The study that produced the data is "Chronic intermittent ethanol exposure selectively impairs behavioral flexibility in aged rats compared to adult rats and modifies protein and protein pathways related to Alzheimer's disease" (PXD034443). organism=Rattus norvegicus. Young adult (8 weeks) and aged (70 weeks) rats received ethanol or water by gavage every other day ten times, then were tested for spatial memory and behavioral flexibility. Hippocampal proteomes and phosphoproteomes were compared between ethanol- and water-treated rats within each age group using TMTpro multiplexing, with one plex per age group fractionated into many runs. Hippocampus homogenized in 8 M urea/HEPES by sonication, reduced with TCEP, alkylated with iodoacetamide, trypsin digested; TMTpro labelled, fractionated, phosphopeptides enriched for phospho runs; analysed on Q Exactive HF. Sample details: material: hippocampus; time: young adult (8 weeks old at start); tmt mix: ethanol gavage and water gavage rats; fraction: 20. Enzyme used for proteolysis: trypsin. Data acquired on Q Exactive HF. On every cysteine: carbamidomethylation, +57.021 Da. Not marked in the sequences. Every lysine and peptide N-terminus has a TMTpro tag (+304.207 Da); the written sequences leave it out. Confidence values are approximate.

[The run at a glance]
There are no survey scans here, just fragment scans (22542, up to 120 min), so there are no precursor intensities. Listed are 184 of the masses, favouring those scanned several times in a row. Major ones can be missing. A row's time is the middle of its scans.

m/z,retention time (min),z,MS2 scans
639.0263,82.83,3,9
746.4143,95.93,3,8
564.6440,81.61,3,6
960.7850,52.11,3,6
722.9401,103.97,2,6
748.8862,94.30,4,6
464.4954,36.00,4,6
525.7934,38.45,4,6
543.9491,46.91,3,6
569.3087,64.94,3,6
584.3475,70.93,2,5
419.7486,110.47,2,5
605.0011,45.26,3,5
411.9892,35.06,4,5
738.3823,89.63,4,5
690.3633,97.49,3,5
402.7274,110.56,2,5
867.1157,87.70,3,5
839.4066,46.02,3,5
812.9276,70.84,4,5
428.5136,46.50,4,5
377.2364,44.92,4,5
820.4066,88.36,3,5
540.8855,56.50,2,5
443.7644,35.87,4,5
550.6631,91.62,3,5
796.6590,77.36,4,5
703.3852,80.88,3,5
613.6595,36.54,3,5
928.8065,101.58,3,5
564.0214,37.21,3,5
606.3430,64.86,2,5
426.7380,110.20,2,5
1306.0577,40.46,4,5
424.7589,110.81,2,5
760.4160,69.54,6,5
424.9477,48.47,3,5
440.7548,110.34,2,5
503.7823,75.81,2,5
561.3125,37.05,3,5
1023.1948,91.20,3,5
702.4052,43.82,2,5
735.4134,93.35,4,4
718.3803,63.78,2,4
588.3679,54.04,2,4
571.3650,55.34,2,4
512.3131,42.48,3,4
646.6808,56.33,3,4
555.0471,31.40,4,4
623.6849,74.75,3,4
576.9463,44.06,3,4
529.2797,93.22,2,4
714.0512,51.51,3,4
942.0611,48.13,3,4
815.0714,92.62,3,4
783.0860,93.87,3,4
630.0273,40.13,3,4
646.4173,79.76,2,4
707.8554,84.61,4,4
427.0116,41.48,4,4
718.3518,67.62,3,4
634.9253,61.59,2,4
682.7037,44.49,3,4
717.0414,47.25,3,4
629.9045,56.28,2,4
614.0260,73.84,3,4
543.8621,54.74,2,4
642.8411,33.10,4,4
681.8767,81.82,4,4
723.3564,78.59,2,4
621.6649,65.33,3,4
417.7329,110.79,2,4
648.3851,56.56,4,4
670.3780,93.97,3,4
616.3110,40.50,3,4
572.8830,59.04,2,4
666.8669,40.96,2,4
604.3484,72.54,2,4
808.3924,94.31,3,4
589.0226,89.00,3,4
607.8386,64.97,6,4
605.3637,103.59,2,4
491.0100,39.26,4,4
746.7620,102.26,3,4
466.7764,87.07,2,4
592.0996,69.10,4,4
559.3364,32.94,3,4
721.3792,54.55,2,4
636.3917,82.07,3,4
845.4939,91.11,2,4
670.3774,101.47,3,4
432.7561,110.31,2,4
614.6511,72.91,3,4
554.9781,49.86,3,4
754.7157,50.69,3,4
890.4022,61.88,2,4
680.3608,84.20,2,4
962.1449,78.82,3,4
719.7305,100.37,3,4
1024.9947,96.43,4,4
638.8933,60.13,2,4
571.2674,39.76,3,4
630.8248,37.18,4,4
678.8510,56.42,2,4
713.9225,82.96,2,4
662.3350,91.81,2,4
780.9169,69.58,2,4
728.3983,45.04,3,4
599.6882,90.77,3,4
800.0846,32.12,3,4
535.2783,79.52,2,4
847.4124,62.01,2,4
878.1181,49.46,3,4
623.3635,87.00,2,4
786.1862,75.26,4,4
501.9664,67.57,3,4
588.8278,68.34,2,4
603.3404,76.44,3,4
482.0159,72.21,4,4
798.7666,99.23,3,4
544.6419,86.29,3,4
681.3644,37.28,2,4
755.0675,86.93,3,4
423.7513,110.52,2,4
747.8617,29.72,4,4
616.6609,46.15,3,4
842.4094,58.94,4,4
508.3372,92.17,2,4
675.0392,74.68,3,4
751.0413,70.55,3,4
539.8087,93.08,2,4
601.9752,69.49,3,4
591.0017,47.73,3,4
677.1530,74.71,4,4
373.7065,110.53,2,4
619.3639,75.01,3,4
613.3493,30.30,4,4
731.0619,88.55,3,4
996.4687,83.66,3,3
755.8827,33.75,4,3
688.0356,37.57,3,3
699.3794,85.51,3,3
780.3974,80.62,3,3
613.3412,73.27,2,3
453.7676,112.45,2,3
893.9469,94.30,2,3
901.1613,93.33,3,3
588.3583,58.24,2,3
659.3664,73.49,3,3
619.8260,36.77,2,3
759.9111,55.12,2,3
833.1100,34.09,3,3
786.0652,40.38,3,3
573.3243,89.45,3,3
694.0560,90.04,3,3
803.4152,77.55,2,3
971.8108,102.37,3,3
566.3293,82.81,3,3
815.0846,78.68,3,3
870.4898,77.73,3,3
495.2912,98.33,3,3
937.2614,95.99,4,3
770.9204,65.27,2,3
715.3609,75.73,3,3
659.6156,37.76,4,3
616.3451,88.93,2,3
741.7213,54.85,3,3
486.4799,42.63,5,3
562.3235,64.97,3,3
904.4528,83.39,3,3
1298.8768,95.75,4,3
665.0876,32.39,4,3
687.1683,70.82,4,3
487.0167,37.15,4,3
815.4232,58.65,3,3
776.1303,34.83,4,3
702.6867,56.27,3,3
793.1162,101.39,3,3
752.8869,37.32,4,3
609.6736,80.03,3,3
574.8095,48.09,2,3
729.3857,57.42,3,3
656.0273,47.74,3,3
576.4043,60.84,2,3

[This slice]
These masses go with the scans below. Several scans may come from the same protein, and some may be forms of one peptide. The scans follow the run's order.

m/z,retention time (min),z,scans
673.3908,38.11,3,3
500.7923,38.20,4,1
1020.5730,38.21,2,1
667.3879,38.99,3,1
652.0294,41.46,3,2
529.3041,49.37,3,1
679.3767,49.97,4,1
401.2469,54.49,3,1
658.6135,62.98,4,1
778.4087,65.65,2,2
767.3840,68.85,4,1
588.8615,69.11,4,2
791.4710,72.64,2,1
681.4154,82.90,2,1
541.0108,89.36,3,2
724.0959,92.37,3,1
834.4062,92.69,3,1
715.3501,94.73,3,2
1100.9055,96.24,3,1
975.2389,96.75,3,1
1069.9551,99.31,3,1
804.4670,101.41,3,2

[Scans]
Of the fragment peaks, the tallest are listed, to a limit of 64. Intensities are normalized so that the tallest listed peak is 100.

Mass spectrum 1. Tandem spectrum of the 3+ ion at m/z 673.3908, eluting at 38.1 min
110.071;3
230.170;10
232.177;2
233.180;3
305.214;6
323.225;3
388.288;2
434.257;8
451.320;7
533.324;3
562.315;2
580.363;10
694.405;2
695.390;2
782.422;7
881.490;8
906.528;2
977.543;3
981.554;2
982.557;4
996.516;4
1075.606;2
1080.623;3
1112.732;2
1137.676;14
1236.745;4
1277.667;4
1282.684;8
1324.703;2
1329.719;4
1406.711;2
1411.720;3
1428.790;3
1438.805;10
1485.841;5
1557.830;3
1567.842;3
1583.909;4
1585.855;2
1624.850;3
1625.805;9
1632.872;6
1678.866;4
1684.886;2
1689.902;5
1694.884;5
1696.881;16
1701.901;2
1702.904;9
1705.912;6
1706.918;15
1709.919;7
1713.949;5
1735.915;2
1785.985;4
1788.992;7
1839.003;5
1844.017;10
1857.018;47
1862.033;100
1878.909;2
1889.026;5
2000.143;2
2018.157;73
Matches:
1. EVGKDVSDEK 99%
Protein: Citrate synthase, mitochondrial (Cs, Q8VHF5)
Matched peaks: 305.214 intact tag, 434.257 b1, 451.320 y1, 533.324 b2, 580.363 y2, 695.390 y3, 782.422 y4, 881.490 y5, 996.516 y6, 1137.676 b5, 1236.745 b6, 1438.805 b8, 1485.841 y8, 1567.842 b9, 2018.157 parent

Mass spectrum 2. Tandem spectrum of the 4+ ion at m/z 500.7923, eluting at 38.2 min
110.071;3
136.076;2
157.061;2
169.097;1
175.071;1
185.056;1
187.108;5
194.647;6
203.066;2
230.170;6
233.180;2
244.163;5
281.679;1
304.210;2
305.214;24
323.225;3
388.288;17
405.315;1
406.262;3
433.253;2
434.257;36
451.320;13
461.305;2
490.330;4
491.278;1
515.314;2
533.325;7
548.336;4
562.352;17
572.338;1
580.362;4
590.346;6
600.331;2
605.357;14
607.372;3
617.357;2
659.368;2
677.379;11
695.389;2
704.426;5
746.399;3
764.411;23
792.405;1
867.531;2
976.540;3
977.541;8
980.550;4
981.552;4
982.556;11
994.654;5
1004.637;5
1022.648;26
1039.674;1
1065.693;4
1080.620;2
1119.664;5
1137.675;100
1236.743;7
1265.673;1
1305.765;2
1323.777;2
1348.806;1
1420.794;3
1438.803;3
Relative to scan 1, the neutral mass is about 18.01 Da lighter. The peaks in common include scan 1's b1, b2, b5, b6, b8 and y1. Moved by the same mass: that scan's y2 to 562.352, y3 to 677.379, y4 to 764.411.
Matches:
1. EVGKDVSDE(-h2o)K 55%
2. EVGKDVSD(-h2o)EK 25%
3. EVGKDVS(-h2o)DEK 5%
Positional isomers that this scan does not fully resolve.
Protein: Citrate synthase, mitochondrial (Cs, Q8VHF5)
Matched peaks for the leading candidate: 169.097 int(VS-H2O), 175.071 int(SD-CO), 185.056 int(SD-H2O), 187.108 int(VS), 203.066 int(SD), 281.679 y2^2, 305.214 intact tag, 406.262 a1, 434.257 b1, 451.320 y1, 490.330 int(GK), 515.314 b2-H2O, 533.325 b2, 548.336 int(KD), 562.352 y2, 572.338 b3-H2O, 590.346 b3, 605.357 int(GKD), 659.368 y3-H2O, 677.379 y3, 704.426 int(VGKD), 746.399 y4-H2O, 764.411 y4, 994.654 a4, 1004.637 b4-H2O, 1022.648 b4, 1119.664 b5-H2O, 1137.675 b5, 1236.743 b6, 1305.765 b7-H2O, 1323.777 b7, 1420.794 b8-H2O, 1438.803 b8

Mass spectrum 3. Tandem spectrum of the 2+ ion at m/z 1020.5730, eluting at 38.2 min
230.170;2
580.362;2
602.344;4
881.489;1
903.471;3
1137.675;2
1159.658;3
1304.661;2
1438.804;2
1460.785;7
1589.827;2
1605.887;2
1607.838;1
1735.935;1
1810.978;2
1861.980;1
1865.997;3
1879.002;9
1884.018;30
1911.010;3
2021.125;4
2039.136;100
Matches:
1. EVGKDVSDEK + a sodium ion in place of a proton (+21.982 Da) (site open) 40%
Protein: Citrate synthase, mitochondrial (Cs, Q8VHF5), if the peptide is right
Matched peaks: 580.362 y2, 903.471 y5, 1137.675 b5, 1460.785 b8, 1589.827 b9

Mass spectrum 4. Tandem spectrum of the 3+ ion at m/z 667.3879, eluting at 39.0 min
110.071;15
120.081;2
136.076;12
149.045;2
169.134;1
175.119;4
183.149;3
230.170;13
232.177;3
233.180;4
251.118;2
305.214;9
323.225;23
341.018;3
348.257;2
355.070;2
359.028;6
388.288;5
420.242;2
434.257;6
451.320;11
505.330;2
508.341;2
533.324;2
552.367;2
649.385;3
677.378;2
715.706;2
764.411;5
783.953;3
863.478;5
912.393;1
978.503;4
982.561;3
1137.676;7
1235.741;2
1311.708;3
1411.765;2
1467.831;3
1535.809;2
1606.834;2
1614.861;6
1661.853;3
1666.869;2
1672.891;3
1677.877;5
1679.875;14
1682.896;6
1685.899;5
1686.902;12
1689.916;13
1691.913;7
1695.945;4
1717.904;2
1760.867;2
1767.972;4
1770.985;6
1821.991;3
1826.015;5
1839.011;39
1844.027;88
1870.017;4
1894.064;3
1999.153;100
Matches:
1. EVGKDVSD(-h2o)EK 15%
2. EVGKDVSDE(-h2o)K 15%
3. EVGKDVS(-h2o)DEK 5%
Positional isomers that this scan does not fully resolve.
Protein: Citrate synthase, mitochondrial (Cs, Q8VHF5), if the peptide is right
Matched peaks for the leading candidate: 305.214 intact tag, 434.257 b1, 451.320 y1, 505.330 a2, 533.324 b2, 677.378 y3, 764.411 y4, 783.953 y9^2, 863.478 y5, 978.503 y6, 1137.676 b5, 1467.831 y8

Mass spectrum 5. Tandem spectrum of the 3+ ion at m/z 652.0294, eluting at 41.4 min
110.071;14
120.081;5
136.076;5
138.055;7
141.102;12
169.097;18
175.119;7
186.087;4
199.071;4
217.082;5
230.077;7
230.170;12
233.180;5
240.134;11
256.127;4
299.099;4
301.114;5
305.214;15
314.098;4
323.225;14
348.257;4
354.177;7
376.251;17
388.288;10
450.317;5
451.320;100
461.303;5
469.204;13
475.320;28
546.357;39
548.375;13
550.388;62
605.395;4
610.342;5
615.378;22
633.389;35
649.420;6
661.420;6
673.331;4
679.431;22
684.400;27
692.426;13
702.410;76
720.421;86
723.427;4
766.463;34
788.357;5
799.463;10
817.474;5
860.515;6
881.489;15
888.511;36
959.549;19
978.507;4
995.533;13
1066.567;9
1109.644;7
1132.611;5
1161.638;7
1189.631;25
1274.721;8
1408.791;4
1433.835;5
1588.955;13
Matches:
1. AVASSPAANN(deam)SEVK 95%
Protein: Calmodulin regulated spectrin-associated protein family, member 3 (Camsap3, A0A8I6AHT4)
Matched peaks: 141.102 int(PA-CO), 169.097 int(PA), 186.087 int(AN), 199.071 int(SE-H2O), 217.082 int(SE), 230.077 int(NN(deam)), 240.134 int(PAA), 256.127 int(SPA), 301.114 int(ANN(deam)), 305.214 intact tag, 348.257 a1, 354.177 int(PAAN), 376.251 b1, 451.320 y1, 469.204 int(PAANN(deam)), 475.320 b2, 546.357 b3, 550.388 y2, 605.395 a4, 615.378 b4-H2O, 633.389 b4, 661.420 y3-H2O, 679.431 y3, 692.426 a5, 702.410 b5-H2O, 720.421 b5, 766.463 y4, 799.463 b6-H2O, 817.474 b6, 860.515 a7, 881.489 y5, 888.511 b7, 959.549 b8, 978.507 y6-NH3, 995.533 y6, 1066.567 y7

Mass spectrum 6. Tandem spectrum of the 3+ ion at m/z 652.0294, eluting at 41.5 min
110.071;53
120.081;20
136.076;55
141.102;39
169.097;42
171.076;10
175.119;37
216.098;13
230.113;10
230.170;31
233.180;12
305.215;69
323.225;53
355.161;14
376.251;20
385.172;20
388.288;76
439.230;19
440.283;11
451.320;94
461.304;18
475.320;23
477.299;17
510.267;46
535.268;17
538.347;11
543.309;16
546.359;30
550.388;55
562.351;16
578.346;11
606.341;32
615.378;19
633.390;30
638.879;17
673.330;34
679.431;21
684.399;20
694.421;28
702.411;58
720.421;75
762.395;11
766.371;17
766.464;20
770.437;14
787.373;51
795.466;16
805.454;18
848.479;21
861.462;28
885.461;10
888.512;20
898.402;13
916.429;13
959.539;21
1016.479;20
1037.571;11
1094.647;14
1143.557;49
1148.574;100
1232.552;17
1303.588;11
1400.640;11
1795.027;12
Same precursor as scan 5 and at about the same time. A modification may sit on another residue here, which would move the fragments between the two sites. Shared peaks include scan 5's b3, b4, b5, b7, y1, y2, y3 and y4.
Matches:
1. AVASSPAAN(deam)NSEVK 50%
2. AVASSPAANN(deam)SEVK 40%
Protein: Calmodulin regulated spectrin-associated protein family, member 3 (Camsap3, A0A8I6AHT4)
Matched peaks for the leading candidate: 305.215 intact tag, 355.161 int(PAAN(deam)), 376.251 b1, 451.320 y1, 475.320 b2, 546.359 b3, 550.388 y2, 615.378 b4-H2O, 633.390 b4, 679.431 y3, 702.411 b5-H2O, 720.421 b5, 766.464 y4, 888.512 b7

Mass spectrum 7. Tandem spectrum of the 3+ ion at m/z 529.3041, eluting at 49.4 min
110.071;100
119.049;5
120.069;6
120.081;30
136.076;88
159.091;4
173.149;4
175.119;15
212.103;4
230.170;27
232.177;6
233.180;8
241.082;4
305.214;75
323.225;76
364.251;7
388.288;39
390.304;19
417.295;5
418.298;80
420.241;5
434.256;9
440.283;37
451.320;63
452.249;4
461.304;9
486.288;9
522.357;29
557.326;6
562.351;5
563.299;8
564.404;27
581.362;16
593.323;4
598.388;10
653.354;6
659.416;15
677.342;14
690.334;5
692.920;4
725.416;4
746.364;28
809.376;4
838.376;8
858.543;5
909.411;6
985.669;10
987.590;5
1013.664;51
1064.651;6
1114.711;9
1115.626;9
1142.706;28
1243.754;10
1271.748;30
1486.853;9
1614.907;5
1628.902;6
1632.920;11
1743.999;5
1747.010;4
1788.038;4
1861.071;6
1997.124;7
Matches: unassigned

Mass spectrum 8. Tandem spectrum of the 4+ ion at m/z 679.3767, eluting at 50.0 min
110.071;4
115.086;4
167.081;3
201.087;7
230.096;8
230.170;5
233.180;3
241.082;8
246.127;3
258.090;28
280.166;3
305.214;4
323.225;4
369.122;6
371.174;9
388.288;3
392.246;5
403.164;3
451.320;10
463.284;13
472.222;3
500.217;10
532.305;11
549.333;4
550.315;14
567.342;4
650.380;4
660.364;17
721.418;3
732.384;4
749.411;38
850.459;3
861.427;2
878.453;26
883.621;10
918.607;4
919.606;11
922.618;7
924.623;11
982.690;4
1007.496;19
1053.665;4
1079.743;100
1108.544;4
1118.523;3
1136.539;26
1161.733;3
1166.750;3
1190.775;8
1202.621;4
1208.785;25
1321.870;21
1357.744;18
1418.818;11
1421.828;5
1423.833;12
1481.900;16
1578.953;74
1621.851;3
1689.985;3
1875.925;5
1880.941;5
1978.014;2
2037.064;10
Matches:
1. SASQAEEEPCLEPVKK 99%
Protein: Voltage-dependent L-type calcium channel subunit beta-2 (Cacnb2, Q8VGC3)
Matched peaks: 201.087 int(AE), 230.096 int(PC-CO), 258.090 int(PC), 305.214 intact tag, 371.174 int(PCL), 392.246 b1, 403.164 int(CLE), 451.320 y1, 463.284 b2, 500.217 int(EPCL), 532.305 b3-H2O, 550.315 b3, 660.364 b4-H2O, 721.418 a5, 732.384 b5-NH3, 749.411 b5, 850.459 a6, 861.427 b6-NH3, 878.453 b6, 883.621 y2, 982.690 y3, 1007.496 b7, 1079.743 y4, 1108.544 a8, 1118.523 b8-H2O, 1136.539 b8, 1190.775 y5-H2O, 1208.785 y5, 1321.870 y6, 1357.744 parent^2, 1481.900 y7, 1578.953 y8, 1689.985 y9-H2O

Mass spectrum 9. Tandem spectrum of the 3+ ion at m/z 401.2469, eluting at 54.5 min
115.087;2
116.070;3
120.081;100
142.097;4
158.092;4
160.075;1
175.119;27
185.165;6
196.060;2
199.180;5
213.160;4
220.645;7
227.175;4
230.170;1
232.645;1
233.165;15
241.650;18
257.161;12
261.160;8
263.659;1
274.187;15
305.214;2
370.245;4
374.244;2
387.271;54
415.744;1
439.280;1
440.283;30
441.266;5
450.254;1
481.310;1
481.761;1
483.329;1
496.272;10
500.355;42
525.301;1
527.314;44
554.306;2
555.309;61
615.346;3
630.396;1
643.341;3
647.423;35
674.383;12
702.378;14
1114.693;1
Matches:
1. SYFLIVR 99%
Protein: Dynamin-1-like protein (Dnm1l, O35303)
Matched peaks: 120.081 imm F, 158.092 y1-NH3, 175.119 y1, 185.165 int(IV-CO), 199.180 int(LI-CO), 213.160 int(IV), 227.175 int(LI), 233.165 int(FL-CO), 257.161 y2-NH3, 261.160 int(FL), 274.187 y2, 305.214 intact tag, 370.245 y3-NH3, 374.244 int(FLI), 387.271 y3, 483.329 y4-NH3, 500.355 y4, 527.314 a2, 555.309 b2, 630.396 y5-NH3, 647.423 y5, 674.383 a3, 702.378 b3

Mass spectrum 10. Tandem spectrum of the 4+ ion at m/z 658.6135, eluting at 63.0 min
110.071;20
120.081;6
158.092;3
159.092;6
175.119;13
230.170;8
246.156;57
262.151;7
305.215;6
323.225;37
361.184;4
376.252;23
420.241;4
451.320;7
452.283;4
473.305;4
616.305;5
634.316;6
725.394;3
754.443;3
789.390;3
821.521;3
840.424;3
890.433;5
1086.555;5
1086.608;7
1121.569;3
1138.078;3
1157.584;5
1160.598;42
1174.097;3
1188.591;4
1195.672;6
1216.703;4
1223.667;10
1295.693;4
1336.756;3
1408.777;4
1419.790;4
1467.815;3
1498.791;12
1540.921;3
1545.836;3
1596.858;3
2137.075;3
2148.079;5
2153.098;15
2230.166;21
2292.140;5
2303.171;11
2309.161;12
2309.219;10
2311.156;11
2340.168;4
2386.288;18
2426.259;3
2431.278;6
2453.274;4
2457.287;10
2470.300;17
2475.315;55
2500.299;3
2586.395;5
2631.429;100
Matches: no peptide assigned

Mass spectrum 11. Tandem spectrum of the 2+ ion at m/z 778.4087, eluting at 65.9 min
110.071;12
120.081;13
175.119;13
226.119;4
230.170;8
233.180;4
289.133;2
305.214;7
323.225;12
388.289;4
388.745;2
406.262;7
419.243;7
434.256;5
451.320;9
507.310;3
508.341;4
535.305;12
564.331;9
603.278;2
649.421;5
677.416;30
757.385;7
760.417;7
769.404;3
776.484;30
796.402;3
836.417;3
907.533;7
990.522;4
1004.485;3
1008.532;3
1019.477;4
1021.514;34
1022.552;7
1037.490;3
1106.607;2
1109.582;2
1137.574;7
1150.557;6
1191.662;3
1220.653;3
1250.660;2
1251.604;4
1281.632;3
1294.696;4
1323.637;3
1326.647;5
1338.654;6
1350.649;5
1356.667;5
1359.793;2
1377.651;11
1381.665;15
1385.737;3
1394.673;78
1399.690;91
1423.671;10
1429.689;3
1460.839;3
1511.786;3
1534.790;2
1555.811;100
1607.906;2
Matches:
1. TEPQFTELMR 99%
Protein: Citrate synthase, mitochondrial (Cs, Q8VHF5)
Matched peaks: 120.081 imm F, 175.119 y1, 289.133 y2-NH3, 305.214 intact tag, 406.262 b1, 419.243 y3, 507.310 a2, 535.305 b2, 760.417 b4, 769.404 parent-H2O^2, 796.402 y6, 990.522 b6-H2O, 1004.485 y8-NH3, 1008.532 b6, 1021.514 y8, 1109.582 a7, 1137.574 b7, 1150.557 y9, 1250.660 b8, 1555.811 parent

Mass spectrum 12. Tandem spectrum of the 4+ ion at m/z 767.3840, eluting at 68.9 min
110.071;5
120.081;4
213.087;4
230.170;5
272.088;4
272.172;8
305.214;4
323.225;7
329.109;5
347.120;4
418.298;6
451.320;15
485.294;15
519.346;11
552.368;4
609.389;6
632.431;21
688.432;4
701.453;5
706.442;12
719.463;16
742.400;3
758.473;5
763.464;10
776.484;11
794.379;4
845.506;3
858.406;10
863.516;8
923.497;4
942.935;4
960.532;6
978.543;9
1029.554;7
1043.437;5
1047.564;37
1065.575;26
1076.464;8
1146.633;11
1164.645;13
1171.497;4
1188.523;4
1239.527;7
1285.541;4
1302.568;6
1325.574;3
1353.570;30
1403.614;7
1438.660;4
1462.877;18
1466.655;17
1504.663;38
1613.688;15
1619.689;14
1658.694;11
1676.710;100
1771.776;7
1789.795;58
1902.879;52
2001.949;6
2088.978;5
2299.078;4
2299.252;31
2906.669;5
Matches:
1. LTLSGSDSVILGDTTNGASDEEDGRPR 99%
Protein: Serine incorporator 3 (Serinc3, Q5U2V2)
Matched peaks: 272.172 y2, 305.214 intact tag, 347.120 int(SGSD), 418.298 b1, 485.294 y4, 519.346 b2, 632.431 b3, 701.453 b4-H2O, 719.463 b4, 758.473 b5-H2O, 776.484 b5, 845.506 b6-H2O, 858.406 y7, 863.516 b6, 942.935 y18-H2O^2, 960.532 b7-H2O, 978.543 b7, 1043.437 y9-NH3, 1047.564 b8-H2O, 1065.575 b8, 1146.633 b9-H2O, 1164.645 b9, 1171.497 y11-NH3, 1188.523 y11, 1285.541 y12-NH3, 1302.568 y12, 1403.614 y13, 1504.663 y14, 1619.689 y15, 1658.694 y16-H2O, 1676.710 y16, 1771.776 y17-H2O, 1789.795 y17, 1902.879 y18, 2001.949 y19, 2088.978 y20

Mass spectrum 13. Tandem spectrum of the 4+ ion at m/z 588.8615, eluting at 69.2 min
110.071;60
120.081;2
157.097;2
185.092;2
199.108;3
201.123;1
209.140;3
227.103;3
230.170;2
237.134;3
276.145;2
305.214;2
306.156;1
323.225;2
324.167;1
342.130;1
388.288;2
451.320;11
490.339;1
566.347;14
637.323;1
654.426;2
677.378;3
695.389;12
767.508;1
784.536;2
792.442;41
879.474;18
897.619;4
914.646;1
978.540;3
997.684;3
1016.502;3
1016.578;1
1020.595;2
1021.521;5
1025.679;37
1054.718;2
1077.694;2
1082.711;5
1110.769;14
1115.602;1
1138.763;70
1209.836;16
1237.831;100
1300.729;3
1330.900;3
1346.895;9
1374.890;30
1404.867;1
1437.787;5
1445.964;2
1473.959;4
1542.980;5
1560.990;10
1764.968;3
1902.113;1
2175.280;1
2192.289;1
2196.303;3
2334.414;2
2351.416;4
Matches:
1. RPLILQLVHVSPEDK 99%
Protein: Dynamin-1-like protein (Dnm1l, O35303)
Matched peaks: 110.071 imm H, 157.097 int(SP-CO), 185.092 int(SP), 199.108 int(PE-CO), 209.140 int(VH-CO), 227.103 int(PE), 237.134 int(VH), 305.214 intact tag, 306.156 int(HVS-H2O), 324.167 int(HVS), 342.130 int(PED), 451.320 y1, 566.347 y2, 654.426 b3-NH3, 677.378 y3-H2O, 695.389 y3, 767.508 b4-NH3, 784.536 b4, 792.442 y4, 879.474 y5, 897.619 b5, 978.540 y6, 997.684 a6, 1025.679 b6, 1110.769 a7, 1115.602 y7, 1138.763 b7, 1209.836 a8, 1237.831 b8, 1346.895 a9, 1374.890 b9, 1445.964 a10, 1473.959 b10, 1542.980 b11-H2O, 1560.990 b11, 1902.113 b14

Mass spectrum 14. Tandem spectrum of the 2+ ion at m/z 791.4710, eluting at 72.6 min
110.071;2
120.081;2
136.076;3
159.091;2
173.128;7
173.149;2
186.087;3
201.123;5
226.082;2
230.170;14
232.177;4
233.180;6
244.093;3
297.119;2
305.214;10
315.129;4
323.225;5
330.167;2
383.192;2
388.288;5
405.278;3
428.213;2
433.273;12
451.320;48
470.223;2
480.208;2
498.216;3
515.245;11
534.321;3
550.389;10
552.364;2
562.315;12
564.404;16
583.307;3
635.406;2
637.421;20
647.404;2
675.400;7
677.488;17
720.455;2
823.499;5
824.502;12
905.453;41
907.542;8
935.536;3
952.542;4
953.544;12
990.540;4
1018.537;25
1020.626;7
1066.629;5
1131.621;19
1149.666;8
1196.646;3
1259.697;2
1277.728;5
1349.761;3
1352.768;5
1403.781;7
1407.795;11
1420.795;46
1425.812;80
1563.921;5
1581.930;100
Matches:
1. QELDDILK 99%
Protein: Chromodomain-helicase-DNA-binding protein 5 (Chd5, D3ZD32)
Matched peaks: 305.214 intact tag, 405.278 a1, 433.273 b1, 451.320 y1, 534.321 a2, 562.315 b2, 564.404 y2, 647.404 a3, 675.400 b3, 677.488 y3, 905.453 b5, 907.542 y5, 990.540 a6, 1018.537 b6, 1020.626 y6, 1131.621 b7, 1149.666 y7, 1581.930 parent

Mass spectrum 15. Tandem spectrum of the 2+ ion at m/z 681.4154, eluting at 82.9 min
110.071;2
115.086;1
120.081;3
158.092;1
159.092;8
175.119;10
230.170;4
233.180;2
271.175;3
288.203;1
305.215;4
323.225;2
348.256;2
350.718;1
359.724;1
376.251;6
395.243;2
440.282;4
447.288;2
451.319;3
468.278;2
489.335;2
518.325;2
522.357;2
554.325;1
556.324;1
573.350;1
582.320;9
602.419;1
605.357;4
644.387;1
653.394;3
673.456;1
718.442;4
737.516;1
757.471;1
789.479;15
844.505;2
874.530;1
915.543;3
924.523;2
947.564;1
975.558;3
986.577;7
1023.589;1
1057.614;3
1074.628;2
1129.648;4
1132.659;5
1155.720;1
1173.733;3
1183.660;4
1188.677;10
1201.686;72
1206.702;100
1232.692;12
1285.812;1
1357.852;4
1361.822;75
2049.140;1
Matches:
1. AAASLAWVLR 99%
Protein: Calmodulin regulated spectrin-associated protein family, member 3 (Camsap3, A0A8I6AHT4)
Matched peaks: 158.092 y1-NH3, 159.092 imm W, 175.119 y1, 271.175 y2-NH3, 288.203 y2, 305.215 intact tag, 348.256 a1, 376.251 b1, 447.288 b2, 518.325 b3, 556.324 y4-NH3, 573.350 y4, 605.357 b4, 644.387 y5, 718.442 b5, 757.471 y6, 789.479 b6, 844.505 y7, 915.543 y8, 947.564 a7, 975.558 b7, 986.577 y9, 1074.628 b8, 1361.822 parent

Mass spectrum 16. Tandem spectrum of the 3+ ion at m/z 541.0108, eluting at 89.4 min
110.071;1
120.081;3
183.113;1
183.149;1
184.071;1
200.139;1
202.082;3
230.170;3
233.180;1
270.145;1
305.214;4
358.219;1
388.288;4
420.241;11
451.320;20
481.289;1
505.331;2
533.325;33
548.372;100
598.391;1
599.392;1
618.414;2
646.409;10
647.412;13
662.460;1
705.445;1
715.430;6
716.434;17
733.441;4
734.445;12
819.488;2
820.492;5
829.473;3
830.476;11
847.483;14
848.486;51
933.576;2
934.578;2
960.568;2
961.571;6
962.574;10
Matches:
1. DILSNLIPK 99%
Protein: Citrate synthase, mitochondrial (Cs, Q8VHF5)
Matched peaks: 184.071 int(SN-H2O), 202.082 int(SN), 305.214 intact tag, 420.241 b1, 451.320 y1, 505.331 a2, 533.325 b2, 548.372 y2, 618.414 a3, 646.409 b3, 705.445 a4, 715.430 b4-H2O, 733.441 b4, 819.488 a5, 829.473 b5-H2O, 847.483 b5, 960.568 b6

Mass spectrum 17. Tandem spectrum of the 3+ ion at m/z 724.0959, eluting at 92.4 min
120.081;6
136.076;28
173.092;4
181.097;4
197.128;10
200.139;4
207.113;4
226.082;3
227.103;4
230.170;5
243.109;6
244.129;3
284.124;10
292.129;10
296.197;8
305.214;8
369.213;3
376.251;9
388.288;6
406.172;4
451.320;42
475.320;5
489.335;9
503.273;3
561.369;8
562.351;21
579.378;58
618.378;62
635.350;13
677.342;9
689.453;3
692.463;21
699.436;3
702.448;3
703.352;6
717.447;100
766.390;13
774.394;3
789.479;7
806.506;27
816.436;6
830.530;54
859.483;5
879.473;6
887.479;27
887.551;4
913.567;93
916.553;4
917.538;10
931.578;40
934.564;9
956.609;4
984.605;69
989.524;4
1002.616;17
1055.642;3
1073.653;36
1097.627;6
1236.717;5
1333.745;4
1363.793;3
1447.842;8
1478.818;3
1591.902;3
Matches:
1. ALEVLTAAYQNIQK 99%
Protein: CBY1 interacting BAR domain containing 1 (Cibar1, D3ZP87)
Matched peaks: 136.076 imm Y, 173.092 int(TA), 243.109 int(QN), 244.129 int(TAA), 292.129 int(YQ), 305.214 intact tag, 376.251 b1, 406.172 int(YQN), 451.320 y1, 489.335 b2, 561.369 y2-H2O, 562.351 y2-NH3, 579.378 y2, 618.378 b3, 689.453 a4, 692.463 y3, 699.436 b4-H2O, 717.447 b4, 789.479 y4-NH3, 806.506 y4, 830.530 b5, 913.567 b6-H2O, 917.538 y5-NH3, 931.578 b6, 934.564 y5, 984.605 b7-H2O, 1002.616 b7, 1055.642 b8-H2O, 1073.653 b8, 1097.627 y6, 1236.717 b9, 1478.818 b11, 1591.902 b12
Probably mixed in: AVCMLSNTTAIAEAWAR, 3+, precursor 723.71. Ions: 475.320 b2, 503.273 y4, 635.350 b3, 703.352 y6, 766.390 b4, 816.436 y7, 879.473 b5, 887.479 y8

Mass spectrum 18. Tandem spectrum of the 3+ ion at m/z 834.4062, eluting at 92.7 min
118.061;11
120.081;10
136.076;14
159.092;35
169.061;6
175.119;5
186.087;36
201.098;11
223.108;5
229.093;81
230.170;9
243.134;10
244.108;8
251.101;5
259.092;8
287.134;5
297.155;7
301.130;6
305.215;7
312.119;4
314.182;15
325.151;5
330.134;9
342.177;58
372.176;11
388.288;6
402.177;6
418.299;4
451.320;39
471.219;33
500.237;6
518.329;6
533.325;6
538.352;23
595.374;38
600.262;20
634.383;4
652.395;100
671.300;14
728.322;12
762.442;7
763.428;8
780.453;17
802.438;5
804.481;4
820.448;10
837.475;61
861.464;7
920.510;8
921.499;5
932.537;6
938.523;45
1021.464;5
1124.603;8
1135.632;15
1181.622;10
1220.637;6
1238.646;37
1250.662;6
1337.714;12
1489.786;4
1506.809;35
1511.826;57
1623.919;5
Matches:
1. YPSTAPPRYSGCGHGYDRR 25%
Matched peaks: 136.076 imm Y, 175.119 y1, 305.215 intact tag, 325.151 y5-NH3^2, 921.499 b6, 1337.714 b9

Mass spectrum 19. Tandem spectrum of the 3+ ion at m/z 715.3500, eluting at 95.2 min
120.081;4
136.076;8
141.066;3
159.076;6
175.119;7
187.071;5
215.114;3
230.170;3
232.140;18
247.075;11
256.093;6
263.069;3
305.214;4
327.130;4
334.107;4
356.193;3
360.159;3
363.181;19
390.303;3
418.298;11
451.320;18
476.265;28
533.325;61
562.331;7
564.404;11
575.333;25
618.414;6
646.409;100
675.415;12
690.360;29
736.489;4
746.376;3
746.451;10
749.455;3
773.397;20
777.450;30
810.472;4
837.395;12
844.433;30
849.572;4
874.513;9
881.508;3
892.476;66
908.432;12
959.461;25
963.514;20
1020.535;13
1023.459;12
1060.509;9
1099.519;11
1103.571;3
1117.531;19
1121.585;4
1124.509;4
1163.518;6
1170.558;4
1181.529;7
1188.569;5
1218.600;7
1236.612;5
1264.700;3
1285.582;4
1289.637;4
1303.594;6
Matches:
1. LDLMDAGTDAM(ox)DVLMGR 99%
Protein: Dynamin-1-like protein (Dnm1l, O35303)
Matched peaks: 141.066 int(GT-H2O), 159.076 int(GT), 175.119 y1, 187.071 int(DA), 215.114 y2-NH3, 232.140 y2, 247.075 int(MD), 263.069 int(M(ox)D), 305.214 intact tag, 334.107 int(DAM(ox)), 360.159 int(DLM), 363.181 y3, 390.303 a1, 418.298 b1, 476.265 y4, 533.325 b2, 575.333 y5, 618.414 a3, 646.409 b3, 690.360 y6, 749.455 a4, 773.397 y7-CH4SO, 777.450 b4, 837.395 y7, 844.433 y8-CH4SO, 892.476 b5, 908.432 y8, 959.461 y9-CH4SO, 963.514 b6, 1020.535 b7, 1023.459 y9, 1060.509 y10-CH4SO, 1103.571 b8-H2O, 1117.531 y11-CH4SO, 1121.585 b8, 1124.509 y10, 1163.518 y11-H2O, 1181.529 y11, 1188.569 y12-CH4SO, 1218.600 b9-H2O, 1236.612 b9, 1289.637 b10-H2O, 1303.594 y13-CH4SO

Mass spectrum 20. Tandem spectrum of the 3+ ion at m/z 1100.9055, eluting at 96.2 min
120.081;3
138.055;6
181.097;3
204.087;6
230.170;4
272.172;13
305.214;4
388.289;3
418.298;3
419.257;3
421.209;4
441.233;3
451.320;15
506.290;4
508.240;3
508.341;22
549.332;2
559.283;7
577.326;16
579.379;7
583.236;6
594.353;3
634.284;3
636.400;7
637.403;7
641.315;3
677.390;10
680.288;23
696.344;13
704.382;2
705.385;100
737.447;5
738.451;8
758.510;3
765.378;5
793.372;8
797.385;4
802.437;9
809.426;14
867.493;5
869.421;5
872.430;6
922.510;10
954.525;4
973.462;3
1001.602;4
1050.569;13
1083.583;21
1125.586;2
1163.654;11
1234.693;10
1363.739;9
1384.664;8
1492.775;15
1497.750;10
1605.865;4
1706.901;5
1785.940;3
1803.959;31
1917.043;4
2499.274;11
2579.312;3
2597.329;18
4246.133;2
Matches:
1. NSAQPPPESGDLPTIEEALQIIHSAEPR 99%
Protein: Calmodulin regulated spectrin-associated protein family, member 3 (Camsap3, A0A8I6AHT4)
Matched peaks: 272.172 y2, 305.214 intact tag, 419.257 b1, 421.209 int(PPPE), 441.233 int(PTIE), 506.290 b2, 508.240 int(PPPES), 549.332 a3, 559.283 y5, 577.326 b3, 583.236 int(PPESGD), 641.315 int(PTIEEA), 677.390 a4, 696.344 y6, 705.385 b4, 802.437 b5, 809.426 y7, 922.510 y8, 1050.569 y9, 1125.586 b8, 1163.654 y10, 1234.693 y11, 1363.739 y12, 1384.664 b11, 1492.775 y13, 1497.750 b12, 1605.865 y14, 1706.901 y15, 1785.940 y16-H2O, 1803.959 y16, 1917.043 y17, 2499.274 y23, 2579.312 y24-NH3

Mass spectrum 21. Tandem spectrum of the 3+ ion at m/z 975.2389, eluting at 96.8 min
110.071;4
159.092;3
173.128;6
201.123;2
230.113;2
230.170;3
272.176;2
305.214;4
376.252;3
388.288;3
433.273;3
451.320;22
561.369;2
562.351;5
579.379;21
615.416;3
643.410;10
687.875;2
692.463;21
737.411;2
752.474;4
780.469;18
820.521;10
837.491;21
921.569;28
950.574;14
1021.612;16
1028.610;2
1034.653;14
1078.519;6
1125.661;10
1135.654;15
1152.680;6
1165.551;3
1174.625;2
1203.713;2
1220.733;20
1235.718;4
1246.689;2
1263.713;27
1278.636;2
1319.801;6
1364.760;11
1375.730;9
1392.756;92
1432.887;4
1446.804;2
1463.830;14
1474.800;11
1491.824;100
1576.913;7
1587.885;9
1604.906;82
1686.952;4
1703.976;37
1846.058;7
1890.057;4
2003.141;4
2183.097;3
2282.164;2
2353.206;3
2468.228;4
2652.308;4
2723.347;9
Matches:
1. AGPLHGLANQEVLVWLTQLQK 99%
Protein: Citrate synthase, mitochondrial (Cs, Q8VHF5)
Matched peaks: 110.071 imm H, 159.092 imm W, 230.113 int(TQ), 305.214 intact tag, 376.252 b1, 433.273 b2, 451.320 y1, 561.369 y2-H2O, 562.351 y2-NH3, 579.379 y2, 615.416 a4, 643.410 b4, 687.875 b11-H2O^2, 692.463 y3, 737.411 b12-H2O^2, 752.474 a5, 780.469 b5, 820.521 y4, 837.491 b6, 921.569 y5, 950.574 b7, 1021.612 b8, 1034.653 y6, 1135.654 b9, 1203.713 y7-NH3, 1220.733 y7, 1235.718 a10, 1246.689 b10-NH3, 1263.713 b10, 1319.801 y8, 1364.760 a11, 1375.730 b11-NH3, 1392.756 b11, 1432.887 y9, 1463.830 a12, 1474.800 b12-NH3, 1491.824 b12, 1576.913 a13, 1587.885 b13-NH3, 1604.906 b13, 1686.952 b14-NH3, 1703.976 b14, 1890.057 b15, 2003.141 b16

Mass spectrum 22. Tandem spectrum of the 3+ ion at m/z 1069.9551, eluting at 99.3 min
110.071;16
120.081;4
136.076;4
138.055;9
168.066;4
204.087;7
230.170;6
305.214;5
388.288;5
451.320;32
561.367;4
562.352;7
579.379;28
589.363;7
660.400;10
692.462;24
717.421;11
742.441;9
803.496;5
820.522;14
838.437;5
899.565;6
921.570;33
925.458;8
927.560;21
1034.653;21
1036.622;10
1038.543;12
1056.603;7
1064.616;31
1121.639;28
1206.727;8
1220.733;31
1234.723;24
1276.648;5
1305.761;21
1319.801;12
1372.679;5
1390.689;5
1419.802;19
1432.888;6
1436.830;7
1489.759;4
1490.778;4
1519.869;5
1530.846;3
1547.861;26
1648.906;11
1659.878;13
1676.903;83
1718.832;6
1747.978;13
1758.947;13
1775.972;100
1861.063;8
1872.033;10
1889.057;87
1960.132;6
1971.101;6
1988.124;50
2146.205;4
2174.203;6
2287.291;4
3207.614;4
Compared with scan 21, this peptide measures about 284.15 Da heavier. Shared peaks include scan 21's y2, y3, y4, y5, y6, y7, y8 and y9. Shifted by that mass: that scan's b1 to 660.400 (b4 here), b2 to 717.421 (b5 here), b4 to 927.560 (b7 here), b5 to 1064.616 (b8 here), b6 to 1121.639 (b9 here).
Matches:
1. NGLAGPLHGLANQEVLVWLTQLQK 99%
Protein: Citrate synthase, mitochondrial (Cs, Q8VHF5)
Matched peaks: 110.071 imm H, 305.214 intact tag, 451.320 y1, 561.367 a3, 562.352 y2-NH3, 579.379 y2, 589.363 b3, 660.400 b4, 692.462 y3, 717.421 b5, 803.496 y4-NH3, 820.522 y4, 899.565 a7, 921.570 y5, 927.560 b7, 1034.653 y6, 1036.622 a8, 1064.616 b8, 1121.639 b9, 1206.727 a10, 1220.733 y7, 1234.723 b10, 1305.761 b11, 1319.801 y8, 1419.802 b12, 1432.888 y9, 1519.869 a13, 1530.846 b13-NH3, 1547.861 b13, 1648.906 a14, 1659.878 b14-NH3, 1676.903 b14, 1747.978 a15, 1758.947 b15-NH3, 1775.972 b15, 1861.063 a16, 1872.033 b16-NH3, 1889.057 b16, 1960.132 a17, 1971.101 b17-NH3, 1988.124 b17, 2146.205 a18, 2174.203 b18, 2287.291 b19

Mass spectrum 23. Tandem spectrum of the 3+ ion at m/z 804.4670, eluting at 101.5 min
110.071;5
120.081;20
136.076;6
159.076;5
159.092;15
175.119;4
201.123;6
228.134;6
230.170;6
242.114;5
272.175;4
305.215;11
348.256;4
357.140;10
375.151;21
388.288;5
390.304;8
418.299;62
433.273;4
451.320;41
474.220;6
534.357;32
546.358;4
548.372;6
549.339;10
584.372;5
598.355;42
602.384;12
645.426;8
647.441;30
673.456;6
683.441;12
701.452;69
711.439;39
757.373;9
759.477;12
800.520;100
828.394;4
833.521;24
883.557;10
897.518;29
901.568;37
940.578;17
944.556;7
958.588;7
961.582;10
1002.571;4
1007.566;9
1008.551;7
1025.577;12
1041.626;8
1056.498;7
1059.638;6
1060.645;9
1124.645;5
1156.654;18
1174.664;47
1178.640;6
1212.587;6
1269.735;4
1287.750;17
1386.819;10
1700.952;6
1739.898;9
Matches:
1. IPSVVTGTDIVQWLM(ox)K 99%
Protein: RCG20857 (rCG_20857, A6JDP6)
Matched peaks: 159.076 int(TG), 159.092 imm W, 201.123 int(VT), 228.134 int(VQ), 305.215 intact tag, 375.151 int(TGTD), 390.304 a1, 418.299 b1, 451.320 y1, 534.357 y2-CH4SO, 584.372 b3-H2O, 598.355 y2, 602.384 b3, 647.441 y3-CH4SO, 673.456 a4, 683.441 b4-H2O, 701.452 b4, 711.439 y3, 800.520 b5, 833.521 y4-CH4SO, 883.557 b6-H2O, 897.518 y4, 901.568 b6, 940.578 b7-H2O, 958.588 b7, 961.582 y5-CH4SO, 1008.551 y5-NH3, 1025.577 y5, 1041.626 b8-H2O, 1059.638 b8, 1060.645 y6-CH4SO, 1124.645 y6, 1156.654 b9-H2O, 1174.664 b9, 1269.735 b10-H2O, 1287.750 b10, 1386.819 b11, 1700.952 b13

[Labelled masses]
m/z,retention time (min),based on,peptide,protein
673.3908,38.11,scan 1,EVGKDVSDEK,Cs
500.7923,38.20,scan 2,EVGKDVSDE(-h2o)K (site uncertain),Cs
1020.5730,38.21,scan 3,"EVGKDVSDEK and a sodium ion in place of a proton (+21.982 Da), position not fixed by the fragments (only a guess)","Cs, if the peptide is right"
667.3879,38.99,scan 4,EVGKDVSD(-h2o)EK (only a guess),"Cs, if the peptide is right"
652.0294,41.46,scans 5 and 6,AVASSPAANN(deam)SEVK,Camsap3
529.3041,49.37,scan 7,unknown,-
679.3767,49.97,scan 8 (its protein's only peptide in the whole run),SASQAEEEPCLEPVKK,Cacnb2 (rests on one peptide)
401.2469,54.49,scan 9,SYFLIVR,Dnm1l
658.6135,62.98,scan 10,unknown,-
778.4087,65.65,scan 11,TEPQFTELMR,Cs
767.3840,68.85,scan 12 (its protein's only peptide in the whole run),LTLSGSDSVILGDTTNGASDEEDGRPR,Serinc3 (rests on one peptide)
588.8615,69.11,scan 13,RPLILQLVHVSPEDK,Dnm1l
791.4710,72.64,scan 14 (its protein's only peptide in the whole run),QELDDILK,Chd5 (rests on one peptide)
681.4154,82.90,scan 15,AAASLAWVLR,Camsap3
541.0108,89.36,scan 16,DILSNLIPK,Cs
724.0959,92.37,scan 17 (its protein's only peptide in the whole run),ALEVLTAAYQNIQK,Cibar1 (rests on one peptide)
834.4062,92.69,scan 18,YPSTAPPRYSGCGHGYDRR (only a guess),-
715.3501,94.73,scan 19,LDLMDAGTDAM(ox)DVLMGR,Dnm1l
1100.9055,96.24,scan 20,NSAQPPPESGDLPTIEEALQIIHSAEPR,Camsap3
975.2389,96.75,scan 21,AGPLHGLANQEVLVWLTQLQK,Cs
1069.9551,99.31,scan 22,NGLAGPLHGLANQEVLVWLTQLQK,Cs
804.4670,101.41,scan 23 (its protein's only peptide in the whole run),IPSVVTGTDIVQWLM(ox)K,RCG20857 (A6JDP6) (rests on one peptide)

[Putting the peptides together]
- Scans 1, 2, 11, 16, 21 and 22: 5 peptides of Citrate synthase, mitochondrial (Cs, Q8VHF5). These scans cover residues 35-43, 247-256 and 294-327 of its 466 residues. Scans 3 and 4 may belong here too.
- Scans 5, 6, 15 and 20: 3 peptides of Calmodulin regulated spectrin-associated protein family, member 3 (Camsap3, A0A8I6AHT4). These scans cover residues 34-43, 475-502 and 580-593 of its 1281 residues.
- Scans 9, 13 and 19: 3 peptides of Dynamin-1-like protein (Dnm1l, O35303). These scans cover residues 61-75, 230-246 and 672-678 of its 755 residues.